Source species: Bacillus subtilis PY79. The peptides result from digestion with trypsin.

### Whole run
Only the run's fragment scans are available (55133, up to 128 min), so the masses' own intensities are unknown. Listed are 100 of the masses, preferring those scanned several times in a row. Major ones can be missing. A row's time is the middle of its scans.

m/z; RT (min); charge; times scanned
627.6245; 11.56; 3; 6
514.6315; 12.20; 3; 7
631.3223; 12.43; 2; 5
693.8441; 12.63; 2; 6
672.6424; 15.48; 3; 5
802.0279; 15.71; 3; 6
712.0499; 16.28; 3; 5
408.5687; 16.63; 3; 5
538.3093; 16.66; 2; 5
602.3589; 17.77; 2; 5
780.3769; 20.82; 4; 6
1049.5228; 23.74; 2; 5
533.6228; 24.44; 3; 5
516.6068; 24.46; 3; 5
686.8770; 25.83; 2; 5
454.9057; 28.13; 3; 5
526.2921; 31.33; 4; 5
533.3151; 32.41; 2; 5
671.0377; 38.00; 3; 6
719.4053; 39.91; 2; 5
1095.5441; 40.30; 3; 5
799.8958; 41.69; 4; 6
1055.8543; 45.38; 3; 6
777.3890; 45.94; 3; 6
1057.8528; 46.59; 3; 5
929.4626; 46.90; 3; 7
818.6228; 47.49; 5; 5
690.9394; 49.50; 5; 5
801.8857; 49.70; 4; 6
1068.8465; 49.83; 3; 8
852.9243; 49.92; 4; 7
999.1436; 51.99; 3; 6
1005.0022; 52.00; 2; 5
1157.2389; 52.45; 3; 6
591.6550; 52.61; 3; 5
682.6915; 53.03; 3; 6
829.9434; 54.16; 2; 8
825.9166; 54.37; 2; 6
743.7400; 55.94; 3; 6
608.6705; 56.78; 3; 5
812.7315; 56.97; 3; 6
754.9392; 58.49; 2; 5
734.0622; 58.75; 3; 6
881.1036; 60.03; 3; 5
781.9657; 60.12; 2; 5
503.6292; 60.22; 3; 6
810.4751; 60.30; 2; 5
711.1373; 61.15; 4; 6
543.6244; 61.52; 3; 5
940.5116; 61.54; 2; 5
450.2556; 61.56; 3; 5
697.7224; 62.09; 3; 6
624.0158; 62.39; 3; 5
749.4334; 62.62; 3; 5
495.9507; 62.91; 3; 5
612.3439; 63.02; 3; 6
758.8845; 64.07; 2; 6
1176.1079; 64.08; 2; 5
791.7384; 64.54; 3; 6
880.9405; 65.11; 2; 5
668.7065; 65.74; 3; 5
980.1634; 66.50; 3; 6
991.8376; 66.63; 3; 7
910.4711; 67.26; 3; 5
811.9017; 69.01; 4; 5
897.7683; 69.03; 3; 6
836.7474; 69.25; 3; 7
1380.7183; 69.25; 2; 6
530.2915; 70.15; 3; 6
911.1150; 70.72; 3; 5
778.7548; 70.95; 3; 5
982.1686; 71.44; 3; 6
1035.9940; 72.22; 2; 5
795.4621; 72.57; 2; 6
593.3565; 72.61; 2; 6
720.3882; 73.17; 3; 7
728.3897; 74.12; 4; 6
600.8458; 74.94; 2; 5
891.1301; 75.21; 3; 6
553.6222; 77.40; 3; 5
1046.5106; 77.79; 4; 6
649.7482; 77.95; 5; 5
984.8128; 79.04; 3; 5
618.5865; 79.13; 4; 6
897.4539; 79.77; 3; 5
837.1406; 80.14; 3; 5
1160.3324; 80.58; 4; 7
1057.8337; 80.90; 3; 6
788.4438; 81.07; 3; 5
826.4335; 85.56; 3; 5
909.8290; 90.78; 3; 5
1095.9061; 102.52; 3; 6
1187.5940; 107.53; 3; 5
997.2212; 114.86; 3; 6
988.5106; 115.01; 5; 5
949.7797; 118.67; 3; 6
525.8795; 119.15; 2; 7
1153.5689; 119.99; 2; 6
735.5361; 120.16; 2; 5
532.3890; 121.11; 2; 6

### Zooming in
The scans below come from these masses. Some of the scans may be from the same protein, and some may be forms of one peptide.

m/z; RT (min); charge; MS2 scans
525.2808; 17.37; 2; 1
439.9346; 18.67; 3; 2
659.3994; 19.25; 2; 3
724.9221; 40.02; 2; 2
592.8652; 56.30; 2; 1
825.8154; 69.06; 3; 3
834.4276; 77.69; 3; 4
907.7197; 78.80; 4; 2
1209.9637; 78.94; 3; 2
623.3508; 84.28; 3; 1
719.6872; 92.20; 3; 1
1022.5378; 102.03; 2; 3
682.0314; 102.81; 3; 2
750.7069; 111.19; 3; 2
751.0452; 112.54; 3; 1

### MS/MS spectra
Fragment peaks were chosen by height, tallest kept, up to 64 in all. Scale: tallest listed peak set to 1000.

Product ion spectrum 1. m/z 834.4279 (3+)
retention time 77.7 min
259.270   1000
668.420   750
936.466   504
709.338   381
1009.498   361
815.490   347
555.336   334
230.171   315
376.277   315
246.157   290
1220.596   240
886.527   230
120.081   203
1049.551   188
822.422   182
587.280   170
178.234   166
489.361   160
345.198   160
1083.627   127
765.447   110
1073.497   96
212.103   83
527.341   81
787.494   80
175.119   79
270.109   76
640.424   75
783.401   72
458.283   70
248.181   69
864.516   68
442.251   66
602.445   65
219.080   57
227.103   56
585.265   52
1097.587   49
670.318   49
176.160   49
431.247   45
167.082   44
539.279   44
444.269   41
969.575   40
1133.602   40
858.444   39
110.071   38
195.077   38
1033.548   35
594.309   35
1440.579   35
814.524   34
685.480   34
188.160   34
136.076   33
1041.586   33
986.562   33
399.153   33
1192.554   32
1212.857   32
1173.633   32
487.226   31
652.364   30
ID: (tmt)-SNYDLNLM(ox)ASPGDEM(ox)LIK(tmt) (very high, 98%)
Identified fragments:
936.466,b6
709.338,b4
230.171,tag ion
376.277,y1
1049.551,b7
822.422,b5
489.361,y2
1083.627,y8-64
270.109,int PGD
602.445,y3
431.247,b2
1033.548,y7-17
594.309,b3
814.524,y5-64
685.480,y4-64
136.076,imm. Y
399.153,int PGDE

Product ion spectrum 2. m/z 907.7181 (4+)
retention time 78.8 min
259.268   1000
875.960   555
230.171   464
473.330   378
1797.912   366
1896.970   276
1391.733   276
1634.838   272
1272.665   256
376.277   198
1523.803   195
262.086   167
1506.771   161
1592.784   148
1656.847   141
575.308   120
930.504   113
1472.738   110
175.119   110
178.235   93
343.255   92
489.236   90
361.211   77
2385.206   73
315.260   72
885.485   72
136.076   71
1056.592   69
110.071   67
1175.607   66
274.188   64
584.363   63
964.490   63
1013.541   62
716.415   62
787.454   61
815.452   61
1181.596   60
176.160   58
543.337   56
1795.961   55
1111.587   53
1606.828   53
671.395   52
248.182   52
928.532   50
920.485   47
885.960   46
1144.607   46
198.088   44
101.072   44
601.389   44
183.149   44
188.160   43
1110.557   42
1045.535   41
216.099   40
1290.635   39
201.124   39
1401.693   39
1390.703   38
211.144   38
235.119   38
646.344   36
ID: (tmt)-LQEQSLQSEPHQYVPLYDIQSQADQPK(tmt) (high, 90%)
Identified fragments:
230.171,tag ion
473.330,y2
1797.912,b13
1896.970,b14
1634.838,b12
1272.665,b9
376.277,y1
1506.771,b11
343.255,b1
489.236,int PLYD
2385.206,b18
315.260,a1
136.076,imm. Y
1056.592,b7
110.071,imm. H
584.363,y3-17
716.415,y4
787.454,y5
815.452,b5
928.532,b6
101.072,imm. Q
601.389,y3
1045.535,b16-17^2+

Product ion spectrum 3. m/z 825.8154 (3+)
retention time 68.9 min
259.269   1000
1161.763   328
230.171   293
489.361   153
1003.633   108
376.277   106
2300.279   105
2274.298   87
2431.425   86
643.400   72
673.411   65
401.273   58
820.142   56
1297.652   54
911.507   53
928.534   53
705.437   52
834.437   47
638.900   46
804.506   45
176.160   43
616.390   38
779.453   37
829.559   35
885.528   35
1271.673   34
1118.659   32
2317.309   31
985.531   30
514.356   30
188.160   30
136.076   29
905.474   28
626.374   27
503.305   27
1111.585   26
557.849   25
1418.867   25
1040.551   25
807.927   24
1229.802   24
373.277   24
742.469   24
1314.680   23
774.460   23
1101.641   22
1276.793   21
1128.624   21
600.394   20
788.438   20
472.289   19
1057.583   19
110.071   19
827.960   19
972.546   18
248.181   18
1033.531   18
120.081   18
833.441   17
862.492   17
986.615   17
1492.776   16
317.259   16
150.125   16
ID: no peptide assigned

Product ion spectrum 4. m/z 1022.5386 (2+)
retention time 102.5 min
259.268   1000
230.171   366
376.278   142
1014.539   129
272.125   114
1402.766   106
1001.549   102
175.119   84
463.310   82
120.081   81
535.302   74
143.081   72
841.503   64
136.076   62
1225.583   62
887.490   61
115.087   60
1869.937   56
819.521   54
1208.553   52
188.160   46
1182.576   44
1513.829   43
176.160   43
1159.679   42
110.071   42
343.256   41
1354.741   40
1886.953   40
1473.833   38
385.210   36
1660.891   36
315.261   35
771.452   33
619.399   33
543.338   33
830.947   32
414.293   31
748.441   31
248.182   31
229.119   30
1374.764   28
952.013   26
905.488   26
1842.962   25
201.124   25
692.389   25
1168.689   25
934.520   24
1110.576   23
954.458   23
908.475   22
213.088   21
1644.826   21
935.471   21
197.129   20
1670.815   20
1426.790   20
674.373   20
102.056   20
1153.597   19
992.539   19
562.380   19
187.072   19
ID: (tmt)-LAYN(deam)ENVFDEAFILR (low, 55%)
Identified fragments:
230.171,tag ion
175.119,y1
120.081,imm. F
136.076,imm. Y
1869.937,b14
343.256,b1
315.261,a1
619.399,y5
414.293,b2
748.441,y6
692.389,b4
935.471,b6
674.373,b4-18
102.056,imm. E
992.539,y8-18

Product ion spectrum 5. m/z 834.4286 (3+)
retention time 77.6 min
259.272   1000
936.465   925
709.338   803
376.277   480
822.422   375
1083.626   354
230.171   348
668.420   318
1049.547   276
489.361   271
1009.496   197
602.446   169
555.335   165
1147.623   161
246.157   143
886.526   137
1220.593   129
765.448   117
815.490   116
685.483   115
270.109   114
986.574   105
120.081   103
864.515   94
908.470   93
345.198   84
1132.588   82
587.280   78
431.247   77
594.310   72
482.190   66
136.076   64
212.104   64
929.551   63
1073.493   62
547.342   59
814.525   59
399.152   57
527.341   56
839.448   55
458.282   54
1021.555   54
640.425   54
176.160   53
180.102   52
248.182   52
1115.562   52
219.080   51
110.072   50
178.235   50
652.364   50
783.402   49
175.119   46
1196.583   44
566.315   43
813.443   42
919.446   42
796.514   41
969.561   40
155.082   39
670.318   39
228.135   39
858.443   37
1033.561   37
Same precursor as scan 1 and at about the same time. Recurring here: scan 1's b3, b4, b5, b6, b7, y1, y2 and y3.
ID: (tmt)-SNYDLNLM(ox)ASPGDEM(ox)LIK(tmt) (very high, 99%)
Identified fragments:
936.465,b6
709.338,b4
376.277,y1
822.422,b5
1083.626,y8-64
230.171,tag ion
1049.547,b7
489.361,y2
602.446,y3
1147.623,y8
685.483,y4-64
270.109,int PGD
986.574,y7-64
908.470,a6
1132.588,b8-64
431.247,b2
594.310,b3
136.076,imm. Y
929.551,y6-64
814.525,y5-64
399.152,int PGDE
1021.555,a7
219.080,int M(ox)A
1196.583,b8
566.315,a3
919.446,b6-17
155.082,int PG
228.135,int LN

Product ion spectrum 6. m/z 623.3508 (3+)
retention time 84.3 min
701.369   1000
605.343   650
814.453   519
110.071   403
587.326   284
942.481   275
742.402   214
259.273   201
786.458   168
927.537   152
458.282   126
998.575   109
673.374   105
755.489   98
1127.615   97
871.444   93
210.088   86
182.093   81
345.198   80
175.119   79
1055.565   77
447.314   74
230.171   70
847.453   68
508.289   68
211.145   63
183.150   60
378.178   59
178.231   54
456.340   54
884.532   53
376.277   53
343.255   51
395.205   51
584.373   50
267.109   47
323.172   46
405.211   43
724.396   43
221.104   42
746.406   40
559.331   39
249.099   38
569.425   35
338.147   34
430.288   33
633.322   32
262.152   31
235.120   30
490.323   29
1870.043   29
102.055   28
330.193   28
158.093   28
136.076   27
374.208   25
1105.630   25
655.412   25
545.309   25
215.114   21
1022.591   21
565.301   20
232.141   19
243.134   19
ID: (tmt)-LIIADEHTLLDTER (high, 90%)
Identified fragments:
110.071,imm. H
755.489,b5
175.119,y1
230.171,tag ion
847.453,y7
456.340,b2
884.532,b6
343.255,b1
405.211,y3
746.406,y6
569.425,b3
633.322,y5
102.055,imm. E
158.093,y1-17

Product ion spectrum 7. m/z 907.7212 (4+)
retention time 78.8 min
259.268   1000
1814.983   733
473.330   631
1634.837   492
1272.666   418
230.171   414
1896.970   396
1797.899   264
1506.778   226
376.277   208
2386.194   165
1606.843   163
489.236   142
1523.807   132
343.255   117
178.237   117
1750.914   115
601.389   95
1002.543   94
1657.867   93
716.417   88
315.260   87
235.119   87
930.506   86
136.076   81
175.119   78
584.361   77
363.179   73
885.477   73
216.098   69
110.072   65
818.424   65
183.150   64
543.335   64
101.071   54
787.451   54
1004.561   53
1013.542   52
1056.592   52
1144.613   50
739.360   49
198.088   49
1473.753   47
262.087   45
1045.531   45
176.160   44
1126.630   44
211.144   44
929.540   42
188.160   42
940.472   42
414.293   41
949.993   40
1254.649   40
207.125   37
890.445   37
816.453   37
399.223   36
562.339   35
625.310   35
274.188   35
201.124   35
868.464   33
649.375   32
The same precursor as scan 2 and at about the same time. The peaks in common include that scan's b12, b13, b14, y1, y2, y3, y4 and y5.
ID: (tmt)-LQEQSLQSEPHQYVPLYDIQSQADQPK(tmt) (very high, 99%)
Identified fragments:
473.330,y2
1634.837,b12
1272.666,b9
230.171,tag ion
1896.970,b14
1797.899,b13
1506.778,b11
376.277,y1
1606.843,a12
489.236,int PLYD
343.255,b1
601.389,y3
1002.543,y7
716.417,y4
315.260,a1
235.119,int PH
136.076,imm. Y
584.361,y3-17
363.179,int PHQ
216.098,int QS
110.072,imm. H
183.150,int PL-28
101.071,imm. Q
787.451,y5
1056.592,b7
198.088,int QS-18
211.144,int PL
940.472,b14-17^2+
1254.649,b9-18
207.125,int PH-28
890.445,b13-18^2+
625.310,int PHQYV
201.124,int SL

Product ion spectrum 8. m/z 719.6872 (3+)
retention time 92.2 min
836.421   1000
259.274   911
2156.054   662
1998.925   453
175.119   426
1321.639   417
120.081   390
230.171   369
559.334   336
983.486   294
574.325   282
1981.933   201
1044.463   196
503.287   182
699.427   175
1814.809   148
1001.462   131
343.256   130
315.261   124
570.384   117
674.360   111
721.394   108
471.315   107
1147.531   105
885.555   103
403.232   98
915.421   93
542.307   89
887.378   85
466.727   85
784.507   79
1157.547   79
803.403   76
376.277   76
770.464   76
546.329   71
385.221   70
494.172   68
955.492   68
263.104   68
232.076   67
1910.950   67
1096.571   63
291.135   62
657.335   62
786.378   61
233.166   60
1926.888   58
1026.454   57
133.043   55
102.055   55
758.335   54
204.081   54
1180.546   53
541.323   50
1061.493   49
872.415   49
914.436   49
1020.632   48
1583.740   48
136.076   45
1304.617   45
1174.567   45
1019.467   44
ID: (tmt)-LC(cam)AFDFIEEEDRLDR (very high, 99%)
Identified fragments:
836.421,b5
175.119,y1
1321.639,y10
120.081,imm. F
230.171,tag ion
559.334,y4
983.486,b6
574.325,b3
1044.463,y8-17
503.287,b2
1814.809,y14
343.256,b1
315.261,a1
674.360,y5
721.394,b4
403.232,y3
915.421,y7-17
542.307,y4-17
466.727,y7^2+
1157.547,y9-17
803.403,y6
546.329,a3
385.221,y3-18
494.172,int C(cam)AFD
955.492,a6
263.104,int FD
232.076,int C(cam)A
1096.571,b7
657.335,y5-17
786.378,y6-17
133.043,imm. C(cam)
102.055,imm. E
204.081,int C(cam)A-28
541.323,y4-18
1061.493,y8
914.436,y7-18
1583.740,y12
1304.617,y10-17
1174.567,y9
Likely co-fragmented peptide: (tmt)-VAAVEAEGDAQTGINIVLR/3 at m/z 719.07, with b3 471.315, b4 570.384, b5 699.427, b6 770.464, y7 784.507, y8 885.555

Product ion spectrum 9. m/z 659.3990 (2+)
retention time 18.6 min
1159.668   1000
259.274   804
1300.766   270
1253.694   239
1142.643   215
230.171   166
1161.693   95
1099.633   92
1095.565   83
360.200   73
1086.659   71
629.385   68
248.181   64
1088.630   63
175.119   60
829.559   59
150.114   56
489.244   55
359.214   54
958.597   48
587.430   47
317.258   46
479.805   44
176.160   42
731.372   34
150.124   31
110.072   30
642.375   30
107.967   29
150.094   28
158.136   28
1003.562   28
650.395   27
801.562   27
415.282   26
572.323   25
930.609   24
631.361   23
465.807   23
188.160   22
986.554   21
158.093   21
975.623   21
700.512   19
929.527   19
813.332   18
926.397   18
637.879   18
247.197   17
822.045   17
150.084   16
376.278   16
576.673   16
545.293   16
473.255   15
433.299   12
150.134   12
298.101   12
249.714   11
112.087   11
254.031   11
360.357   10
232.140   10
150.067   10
ID: (tmt)-K(tmt)LEEQGR (high, 90%)
Identified fragments:
230.171,tag ion
360.200,y3
1086.659,b5
175.119,y1
829.559,b3
489.244,y4
958.597,b4
587.430,b1
479.805,b4^2+
731.372,y6
650.395,parent-18^2+
801.562,a3
930.609,a4
158.093,y1-17
700.512,b2
112.087,imm. R-17
232.140,y2

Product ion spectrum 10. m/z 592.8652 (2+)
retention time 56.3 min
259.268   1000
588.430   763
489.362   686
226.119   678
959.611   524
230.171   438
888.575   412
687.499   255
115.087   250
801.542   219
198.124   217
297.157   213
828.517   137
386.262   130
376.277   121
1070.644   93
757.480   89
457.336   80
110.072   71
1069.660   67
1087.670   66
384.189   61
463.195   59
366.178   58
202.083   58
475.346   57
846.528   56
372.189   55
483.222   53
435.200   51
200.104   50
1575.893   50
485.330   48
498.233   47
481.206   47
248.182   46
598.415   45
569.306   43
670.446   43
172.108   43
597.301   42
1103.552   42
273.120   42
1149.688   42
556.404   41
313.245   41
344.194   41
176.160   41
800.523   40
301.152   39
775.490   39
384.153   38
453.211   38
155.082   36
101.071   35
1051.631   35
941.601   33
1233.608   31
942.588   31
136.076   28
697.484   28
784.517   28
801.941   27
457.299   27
ID: (ac)-MVQPVIVK(tmt) (very high, 99%)
Identified fragments:
588.430,y3
230.171,tag ion
687.499,y4
376.277,y1
457.336,y2-18
475.346,y2
101.071,imm. Q

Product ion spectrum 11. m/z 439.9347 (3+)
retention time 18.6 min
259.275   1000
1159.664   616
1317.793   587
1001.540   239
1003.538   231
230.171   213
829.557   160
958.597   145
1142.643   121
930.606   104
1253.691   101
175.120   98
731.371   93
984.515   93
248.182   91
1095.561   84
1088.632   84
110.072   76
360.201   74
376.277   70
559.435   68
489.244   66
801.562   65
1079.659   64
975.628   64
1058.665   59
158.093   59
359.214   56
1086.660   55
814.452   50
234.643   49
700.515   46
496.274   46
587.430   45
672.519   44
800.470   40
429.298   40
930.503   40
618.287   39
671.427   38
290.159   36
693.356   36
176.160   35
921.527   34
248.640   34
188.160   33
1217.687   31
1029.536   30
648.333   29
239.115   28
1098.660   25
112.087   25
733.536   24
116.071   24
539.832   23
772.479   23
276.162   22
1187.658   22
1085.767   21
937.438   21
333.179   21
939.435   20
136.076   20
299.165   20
Same neutral mass as scan 9, at another charge and at about the same time. Shared peaks include scan 9's b2, b3, b4, b5, y1, y3, y4 and y6.
ID: (tmt)-K(tmt)LEEQGR (very high, 99%)
Identified fragments:
1317.793,parent
230.171,tag ion
829.557,b3
958.597,b4
930.606,a4
175.120,y1
731.371,y6
360.201,y3
559.435,a1
489.244,y4
801.562,a3
1058.665,a5
158.093,y1-17
1086.660,b5
700.515,b2
587.430,b1
672.519,a2
618.287,y5
112.087,imm. R-17

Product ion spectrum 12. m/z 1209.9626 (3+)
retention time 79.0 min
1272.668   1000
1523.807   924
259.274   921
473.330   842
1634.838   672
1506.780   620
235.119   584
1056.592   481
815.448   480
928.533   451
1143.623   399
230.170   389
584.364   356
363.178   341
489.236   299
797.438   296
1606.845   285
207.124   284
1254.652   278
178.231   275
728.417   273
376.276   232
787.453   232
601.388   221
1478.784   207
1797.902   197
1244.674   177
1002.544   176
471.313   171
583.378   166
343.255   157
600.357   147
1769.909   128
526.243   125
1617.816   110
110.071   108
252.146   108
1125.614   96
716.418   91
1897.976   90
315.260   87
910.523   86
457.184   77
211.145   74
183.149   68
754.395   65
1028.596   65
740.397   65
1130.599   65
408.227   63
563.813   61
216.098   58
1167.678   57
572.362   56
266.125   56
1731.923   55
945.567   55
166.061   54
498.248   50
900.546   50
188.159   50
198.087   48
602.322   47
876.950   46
The same neutral mass as scan 7, in a different charge state and at about the same time. Recurring here: that scan's b12, b13, y1, y2, y3, y4, y5 and y7.
ID: (tmt)-LQEQSLQSEPHQYVPLYDIQSQADQPK(tmt) (very high, 99%)
Identified fragments:
1272.668,b9
473.330,y2
1634.838,b12
1506.780,b11
235.119,int PH
1056.592,b7
815.448,b5
928.533,b6
1143.623,b8
230.170,tag ion
584.364,y3-17
363.178,int PHQ
489.236,int PLYD
797.438,b5-18
1606.845,a12
207.124,int PH-28
1254.652,b9-18
728.417,b4
376.276,y1
787.453,y5
601.388,y3
1478.784,a11
1797.902,b13
1244.674,a9
1002.544,y7
471.313,b2
583.378,y3-18
343.255,b1
600.357,b3
1769.909,a13
526.243,int PHQY
1617.816,b12-17
110.071,imm. H
1125.614,b8-18
716.418,y4
315.260,a1
910.523,b6-18
211.145,int PL
183.149,int PL-28
1028.596,a7
1130.599,y8
216.098,int QS
572.362,a3
266.125,int HQ
1731.923,y13
198.087,int QS-18
602.322,int PLYDI

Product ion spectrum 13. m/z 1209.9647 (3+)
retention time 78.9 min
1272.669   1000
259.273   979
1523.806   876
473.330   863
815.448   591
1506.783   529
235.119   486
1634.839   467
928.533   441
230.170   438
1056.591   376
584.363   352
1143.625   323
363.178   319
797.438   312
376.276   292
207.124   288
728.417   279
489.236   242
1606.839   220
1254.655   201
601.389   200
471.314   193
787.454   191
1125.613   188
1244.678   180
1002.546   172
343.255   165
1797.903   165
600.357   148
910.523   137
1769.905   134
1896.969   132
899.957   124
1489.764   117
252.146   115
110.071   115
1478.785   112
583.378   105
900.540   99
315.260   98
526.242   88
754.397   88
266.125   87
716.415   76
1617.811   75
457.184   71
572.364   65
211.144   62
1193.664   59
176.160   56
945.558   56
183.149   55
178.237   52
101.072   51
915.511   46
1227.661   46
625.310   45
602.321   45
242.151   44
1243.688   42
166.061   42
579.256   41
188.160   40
The same precursor as scan 12 and at about the same time. Recurring here: that scan's b12, b13, y1, y2, y3, y4, y5 and y7.
ID: (tmt)-LQEQSLQSEPHQYVPLYDIQSQADQPK(tmt) (very high, 98%)
Identified fragments:
1272.669,b9
473.330,y2
815.448,b5
1506.783,b11
235.119,int PH
1634.839,b12
928.533,b6
230.170,tag ion
1056.591,b7
584.363,y3-17
1143.625,b8
363.178,int PHQ
797.438,b5-18
376.276,y1
207.124,int PH-28
728.417,b4
489.236,int PLYD
1606.839,a12
1254.655,b9-18
601.389,y3
471.314,b2
787.454,y5
1125.613,b8-18
1244.678,a9
1002.546,y7
343.255,b1
1797.903,b13
600.357,b3
910.523,b6-18
1769.905,a13
1896.969,b14
1489.764,b11-17
110.071,imm. H
1478.785,a11
583.378,y3-18
900.540,a6
315.260,a1
526.242,int PHQY
266.125,int HQ
716.415,y4
1617.811,b12-17
572.364,a3
211.144,int PL
183.149,int PL-28
101.072,imm. Q
915.511,y6
625.310,int PHQYV
602.321,int PLYDI
242.151,int LQ
1243.688,y9

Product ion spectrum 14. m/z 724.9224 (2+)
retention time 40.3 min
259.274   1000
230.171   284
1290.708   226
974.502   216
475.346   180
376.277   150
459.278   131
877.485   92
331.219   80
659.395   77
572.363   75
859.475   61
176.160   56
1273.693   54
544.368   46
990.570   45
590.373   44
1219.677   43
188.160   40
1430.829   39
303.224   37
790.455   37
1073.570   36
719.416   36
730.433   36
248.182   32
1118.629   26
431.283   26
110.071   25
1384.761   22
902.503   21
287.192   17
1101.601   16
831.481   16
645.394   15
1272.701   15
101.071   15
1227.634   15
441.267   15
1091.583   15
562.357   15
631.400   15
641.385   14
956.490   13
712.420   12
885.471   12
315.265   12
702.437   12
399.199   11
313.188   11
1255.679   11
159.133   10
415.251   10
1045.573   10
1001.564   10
ID: (tmt)-TQLSAEDVK(tmt) (very high, 99%)
Identified fragments:
230.171,tag ion
974.502,b7
475.346,y2
376.277,y1
459.278,b2
877.485,y6
331.219,b1
659.395,b4
572.363,b3
859.475,b6
544.368,a3
990.570,y7
590.373,y3
303.224,a1
790.455,y5
1073.570,b8
719.416,y4
730.433,b5
1118.629,y8
431.283,a2
1101.601,y8-17
831.481,a6
101.071,imm. Q
441.267,b2-18
631.400,a4
641.385,b4-18
956.490,b7-18
712.420,b5-18
702.437,a5
1045.573,a8

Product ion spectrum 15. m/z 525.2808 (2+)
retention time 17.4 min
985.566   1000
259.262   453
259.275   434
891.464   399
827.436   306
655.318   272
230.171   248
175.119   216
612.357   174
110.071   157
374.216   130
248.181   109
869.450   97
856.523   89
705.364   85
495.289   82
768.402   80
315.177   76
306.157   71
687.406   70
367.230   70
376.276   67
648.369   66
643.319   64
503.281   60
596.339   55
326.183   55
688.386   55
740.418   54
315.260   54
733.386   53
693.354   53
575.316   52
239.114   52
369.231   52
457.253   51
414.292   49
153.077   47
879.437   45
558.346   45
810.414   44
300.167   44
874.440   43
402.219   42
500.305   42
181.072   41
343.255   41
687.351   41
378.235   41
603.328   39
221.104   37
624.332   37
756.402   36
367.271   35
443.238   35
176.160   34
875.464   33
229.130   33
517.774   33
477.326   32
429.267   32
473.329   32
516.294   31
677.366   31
ID: (tmt)-LAM(ox)DQAR (high, 90%)
Identified fragments:
230.171,tag ion
175.119,y1
612.357,b4-64
374.216,y3
643.319,y6-64
740.418,b5-64
315.260,a1
414.292,b2
343.255,b1
229.130,y2-17

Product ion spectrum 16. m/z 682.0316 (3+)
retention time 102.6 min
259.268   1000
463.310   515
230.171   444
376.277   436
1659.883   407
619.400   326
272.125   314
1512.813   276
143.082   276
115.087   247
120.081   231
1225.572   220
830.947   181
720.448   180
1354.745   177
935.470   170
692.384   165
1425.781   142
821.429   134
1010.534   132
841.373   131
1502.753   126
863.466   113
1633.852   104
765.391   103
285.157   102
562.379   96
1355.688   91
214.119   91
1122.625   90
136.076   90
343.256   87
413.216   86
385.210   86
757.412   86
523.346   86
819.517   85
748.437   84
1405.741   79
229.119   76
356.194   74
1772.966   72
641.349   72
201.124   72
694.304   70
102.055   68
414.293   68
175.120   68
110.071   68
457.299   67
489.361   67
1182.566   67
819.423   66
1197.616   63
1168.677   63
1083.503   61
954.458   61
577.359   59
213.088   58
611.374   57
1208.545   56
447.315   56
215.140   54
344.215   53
ID: (tmt)-LAYN(deam)ENVFDEAFILR (high, 90%)
Identified fragments:
230.171,tag ion
619.400,y5
120.081,imm. F
935.470,b6
692.384,b4
821.429,b5
1010.534,y8
863.466,y7
136.076,imm. Y
343.256,b1
748.437,y6
102.055,imm. E
414.293,b2
175.120,y1
577.359,b3

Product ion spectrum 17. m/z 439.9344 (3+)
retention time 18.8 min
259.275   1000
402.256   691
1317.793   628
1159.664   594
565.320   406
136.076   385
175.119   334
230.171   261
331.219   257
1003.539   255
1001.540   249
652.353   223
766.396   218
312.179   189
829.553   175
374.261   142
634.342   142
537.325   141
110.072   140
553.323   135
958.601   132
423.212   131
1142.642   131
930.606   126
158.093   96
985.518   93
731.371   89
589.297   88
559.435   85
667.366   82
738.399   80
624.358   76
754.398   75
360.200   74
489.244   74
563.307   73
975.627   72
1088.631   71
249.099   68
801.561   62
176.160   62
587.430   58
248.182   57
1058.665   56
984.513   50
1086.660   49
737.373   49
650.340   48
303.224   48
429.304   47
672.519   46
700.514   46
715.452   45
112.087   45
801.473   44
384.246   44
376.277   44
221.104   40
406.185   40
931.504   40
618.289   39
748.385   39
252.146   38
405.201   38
Same precursor as scan 11 and at about the same time. The peaks in common include scan 11's b3, b4, b5, y1, y3, y4, y5 and y6.
ID: (tmt)-K(tmt)LEEQGR (high, 90%)
Identified fragments:
1317.793,parent
175.119,y1
230.171,tag ion
829.553,b3
958.601,b4
930.606,a4
158.093,y1-17
731.371,y6
559.435,a1
360.200,y3
489.244,y4
801.561,a3
587.430,b1
1058.665,a5
1086.660,b5
672.519,a2
700.514,b2
112.087,imm. R-17
618.289,y5

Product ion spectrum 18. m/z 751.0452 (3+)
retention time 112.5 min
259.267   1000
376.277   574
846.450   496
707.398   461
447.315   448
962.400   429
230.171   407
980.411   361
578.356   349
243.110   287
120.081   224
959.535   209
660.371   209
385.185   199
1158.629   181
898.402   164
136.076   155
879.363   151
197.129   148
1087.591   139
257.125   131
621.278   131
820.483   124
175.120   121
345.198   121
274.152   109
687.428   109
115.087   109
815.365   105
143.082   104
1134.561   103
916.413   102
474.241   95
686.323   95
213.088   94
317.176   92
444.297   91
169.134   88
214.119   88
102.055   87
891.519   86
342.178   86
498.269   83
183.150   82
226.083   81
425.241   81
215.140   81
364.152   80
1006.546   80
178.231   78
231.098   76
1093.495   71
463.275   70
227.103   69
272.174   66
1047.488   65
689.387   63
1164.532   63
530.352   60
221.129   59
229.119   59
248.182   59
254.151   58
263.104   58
ID: (tmt)-N(deam)EM(ox)EETIAQIWSEVLGR (very high, 99%)
Identified fragments:
846.450,y7
962.400,b6-18
230.171,tag ion
980.411,b6
959.535,y8
660.371,y6
1158.629,y10
879.363,b5
1087.591,y9
621.278,b3
175.120,y1
345.198,b1
815.365,b5-64
916.413,b6-64
474.241,b2
686.323,b4-64
444.297,y4
102.055,imm. E
1093.495,b7
1164.532,b8

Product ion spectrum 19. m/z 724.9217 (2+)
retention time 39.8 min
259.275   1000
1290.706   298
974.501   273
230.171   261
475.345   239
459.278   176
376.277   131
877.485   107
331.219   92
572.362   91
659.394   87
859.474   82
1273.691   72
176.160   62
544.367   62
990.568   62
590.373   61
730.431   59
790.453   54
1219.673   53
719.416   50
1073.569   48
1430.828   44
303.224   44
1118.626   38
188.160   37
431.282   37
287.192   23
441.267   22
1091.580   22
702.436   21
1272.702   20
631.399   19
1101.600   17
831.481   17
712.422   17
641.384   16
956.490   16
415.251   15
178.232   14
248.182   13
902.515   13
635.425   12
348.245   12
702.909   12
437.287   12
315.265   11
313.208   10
The same precursor as scan 14. Recurring here: that scan's y1, y2, y3, y4, y5, y6, y7 and y8.
ID: (tmt)-TQLSAEDVK(tmt) (very high, 99%)
Identified fragments:
974.501,b7
230.171,tag ion
475.345,y2
459.278,b2
376.277,y1
877.485,y6
331.219,b1
572.362,b3
659.394,b4
859.474,b6
544.367,a3
990.568,y7
590.373,y3
730.431,b5
790.453,y5
719.416,y4
1073.569,b8
303.224,a1
1118.626,y8
431.282,a2
441.267,b2-18
702.436,a5
631.399,a4
1101.600,y8-17
831.481,a6
712.422,b5-18
641.384,b4-18
956.490,b7-18

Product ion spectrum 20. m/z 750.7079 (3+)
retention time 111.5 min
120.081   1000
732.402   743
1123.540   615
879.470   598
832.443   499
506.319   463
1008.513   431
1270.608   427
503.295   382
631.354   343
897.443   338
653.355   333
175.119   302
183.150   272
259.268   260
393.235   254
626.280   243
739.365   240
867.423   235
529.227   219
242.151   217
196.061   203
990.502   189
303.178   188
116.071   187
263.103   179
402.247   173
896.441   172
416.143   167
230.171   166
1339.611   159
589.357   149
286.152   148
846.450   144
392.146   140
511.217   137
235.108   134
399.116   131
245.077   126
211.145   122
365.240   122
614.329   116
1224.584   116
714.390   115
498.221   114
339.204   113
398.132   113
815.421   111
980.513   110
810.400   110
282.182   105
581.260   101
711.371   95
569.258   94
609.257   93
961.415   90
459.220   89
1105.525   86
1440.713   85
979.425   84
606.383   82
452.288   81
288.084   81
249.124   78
ID: (tmt)-NEM(ox)EETIAQIWSEVLGR (low, 60%)
Identified fragments:
175.119,y1
230.171,tag ion
846.450,y7
961.415,b6-18
979.425,b6

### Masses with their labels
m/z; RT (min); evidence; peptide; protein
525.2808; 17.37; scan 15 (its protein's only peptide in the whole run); (tmt)-LAM(ox)DQAR; holA (rests on one peptide)
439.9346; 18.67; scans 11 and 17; (tmt)-K(tmt)LEEQGR; srfAC
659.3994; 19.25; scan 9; (tmt)-K(tmt)LEEQGR; srfAC
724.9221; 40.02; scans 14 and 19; (tmt)-TQLSAEDVK(tmt); srfAC
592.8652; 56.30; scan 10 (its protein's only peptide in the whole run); (ac)-MVQPVIVK(tmt); GNAT family N-acetyltransferase (A0A8I1WED4) (rests on one peptide)
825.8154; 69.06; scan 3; unknown; -
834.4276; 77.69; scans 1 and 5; (tmt)-SNYDLNLM(ox)ASPGDEM(ox)LIK(tmt); srfAC
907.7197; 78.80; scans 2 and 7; (tmt)-LQEQSLQSEPHQYVPLYDIQSQADQPK(tmt); srfAC
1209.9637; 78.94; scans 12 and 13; (tmt)-LQEQSLQSEPHQYVPLYDIQSQADQPK(tmt); srfAC
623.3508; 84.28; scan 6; (tmt)-LIIADEHTLLDTER; srfAC
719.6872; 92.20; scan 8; (tmt)-LC(cam)AFDFIEEEDRLDR; srfAC
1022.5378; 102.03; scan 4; (tmt)-LAYN(deam)ENVFDEAFILR (uncertain); srfAC, if the peptide is right
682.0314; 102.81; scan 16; (tmt)-LAYN(deam)ENVFDEAFILR; srfAC
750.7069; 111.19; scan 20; (tmt)-NEM(ox)EETIAQIWSEVLGR (uncertain); srfAC, if the peptide is right
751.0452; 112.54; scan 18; (tmt)-N(deam)EM(ox)EETIAQIWSEVLGR; srfAC

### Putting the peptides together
- Scans 1, 2, 5, 6, 7, 8, 9, 11, 12, 13, 14, 16, 17, 18 and 19: 8 peptides of Surfactin synthase subunit 3 (srfAC, Q08787). These scans cover residues 321-347, 384-416, 675-688, 911-919, 971-987, 1086-1100 and 1132-1138 of its 1275 residues. Scans 4 and 20 may belong here too.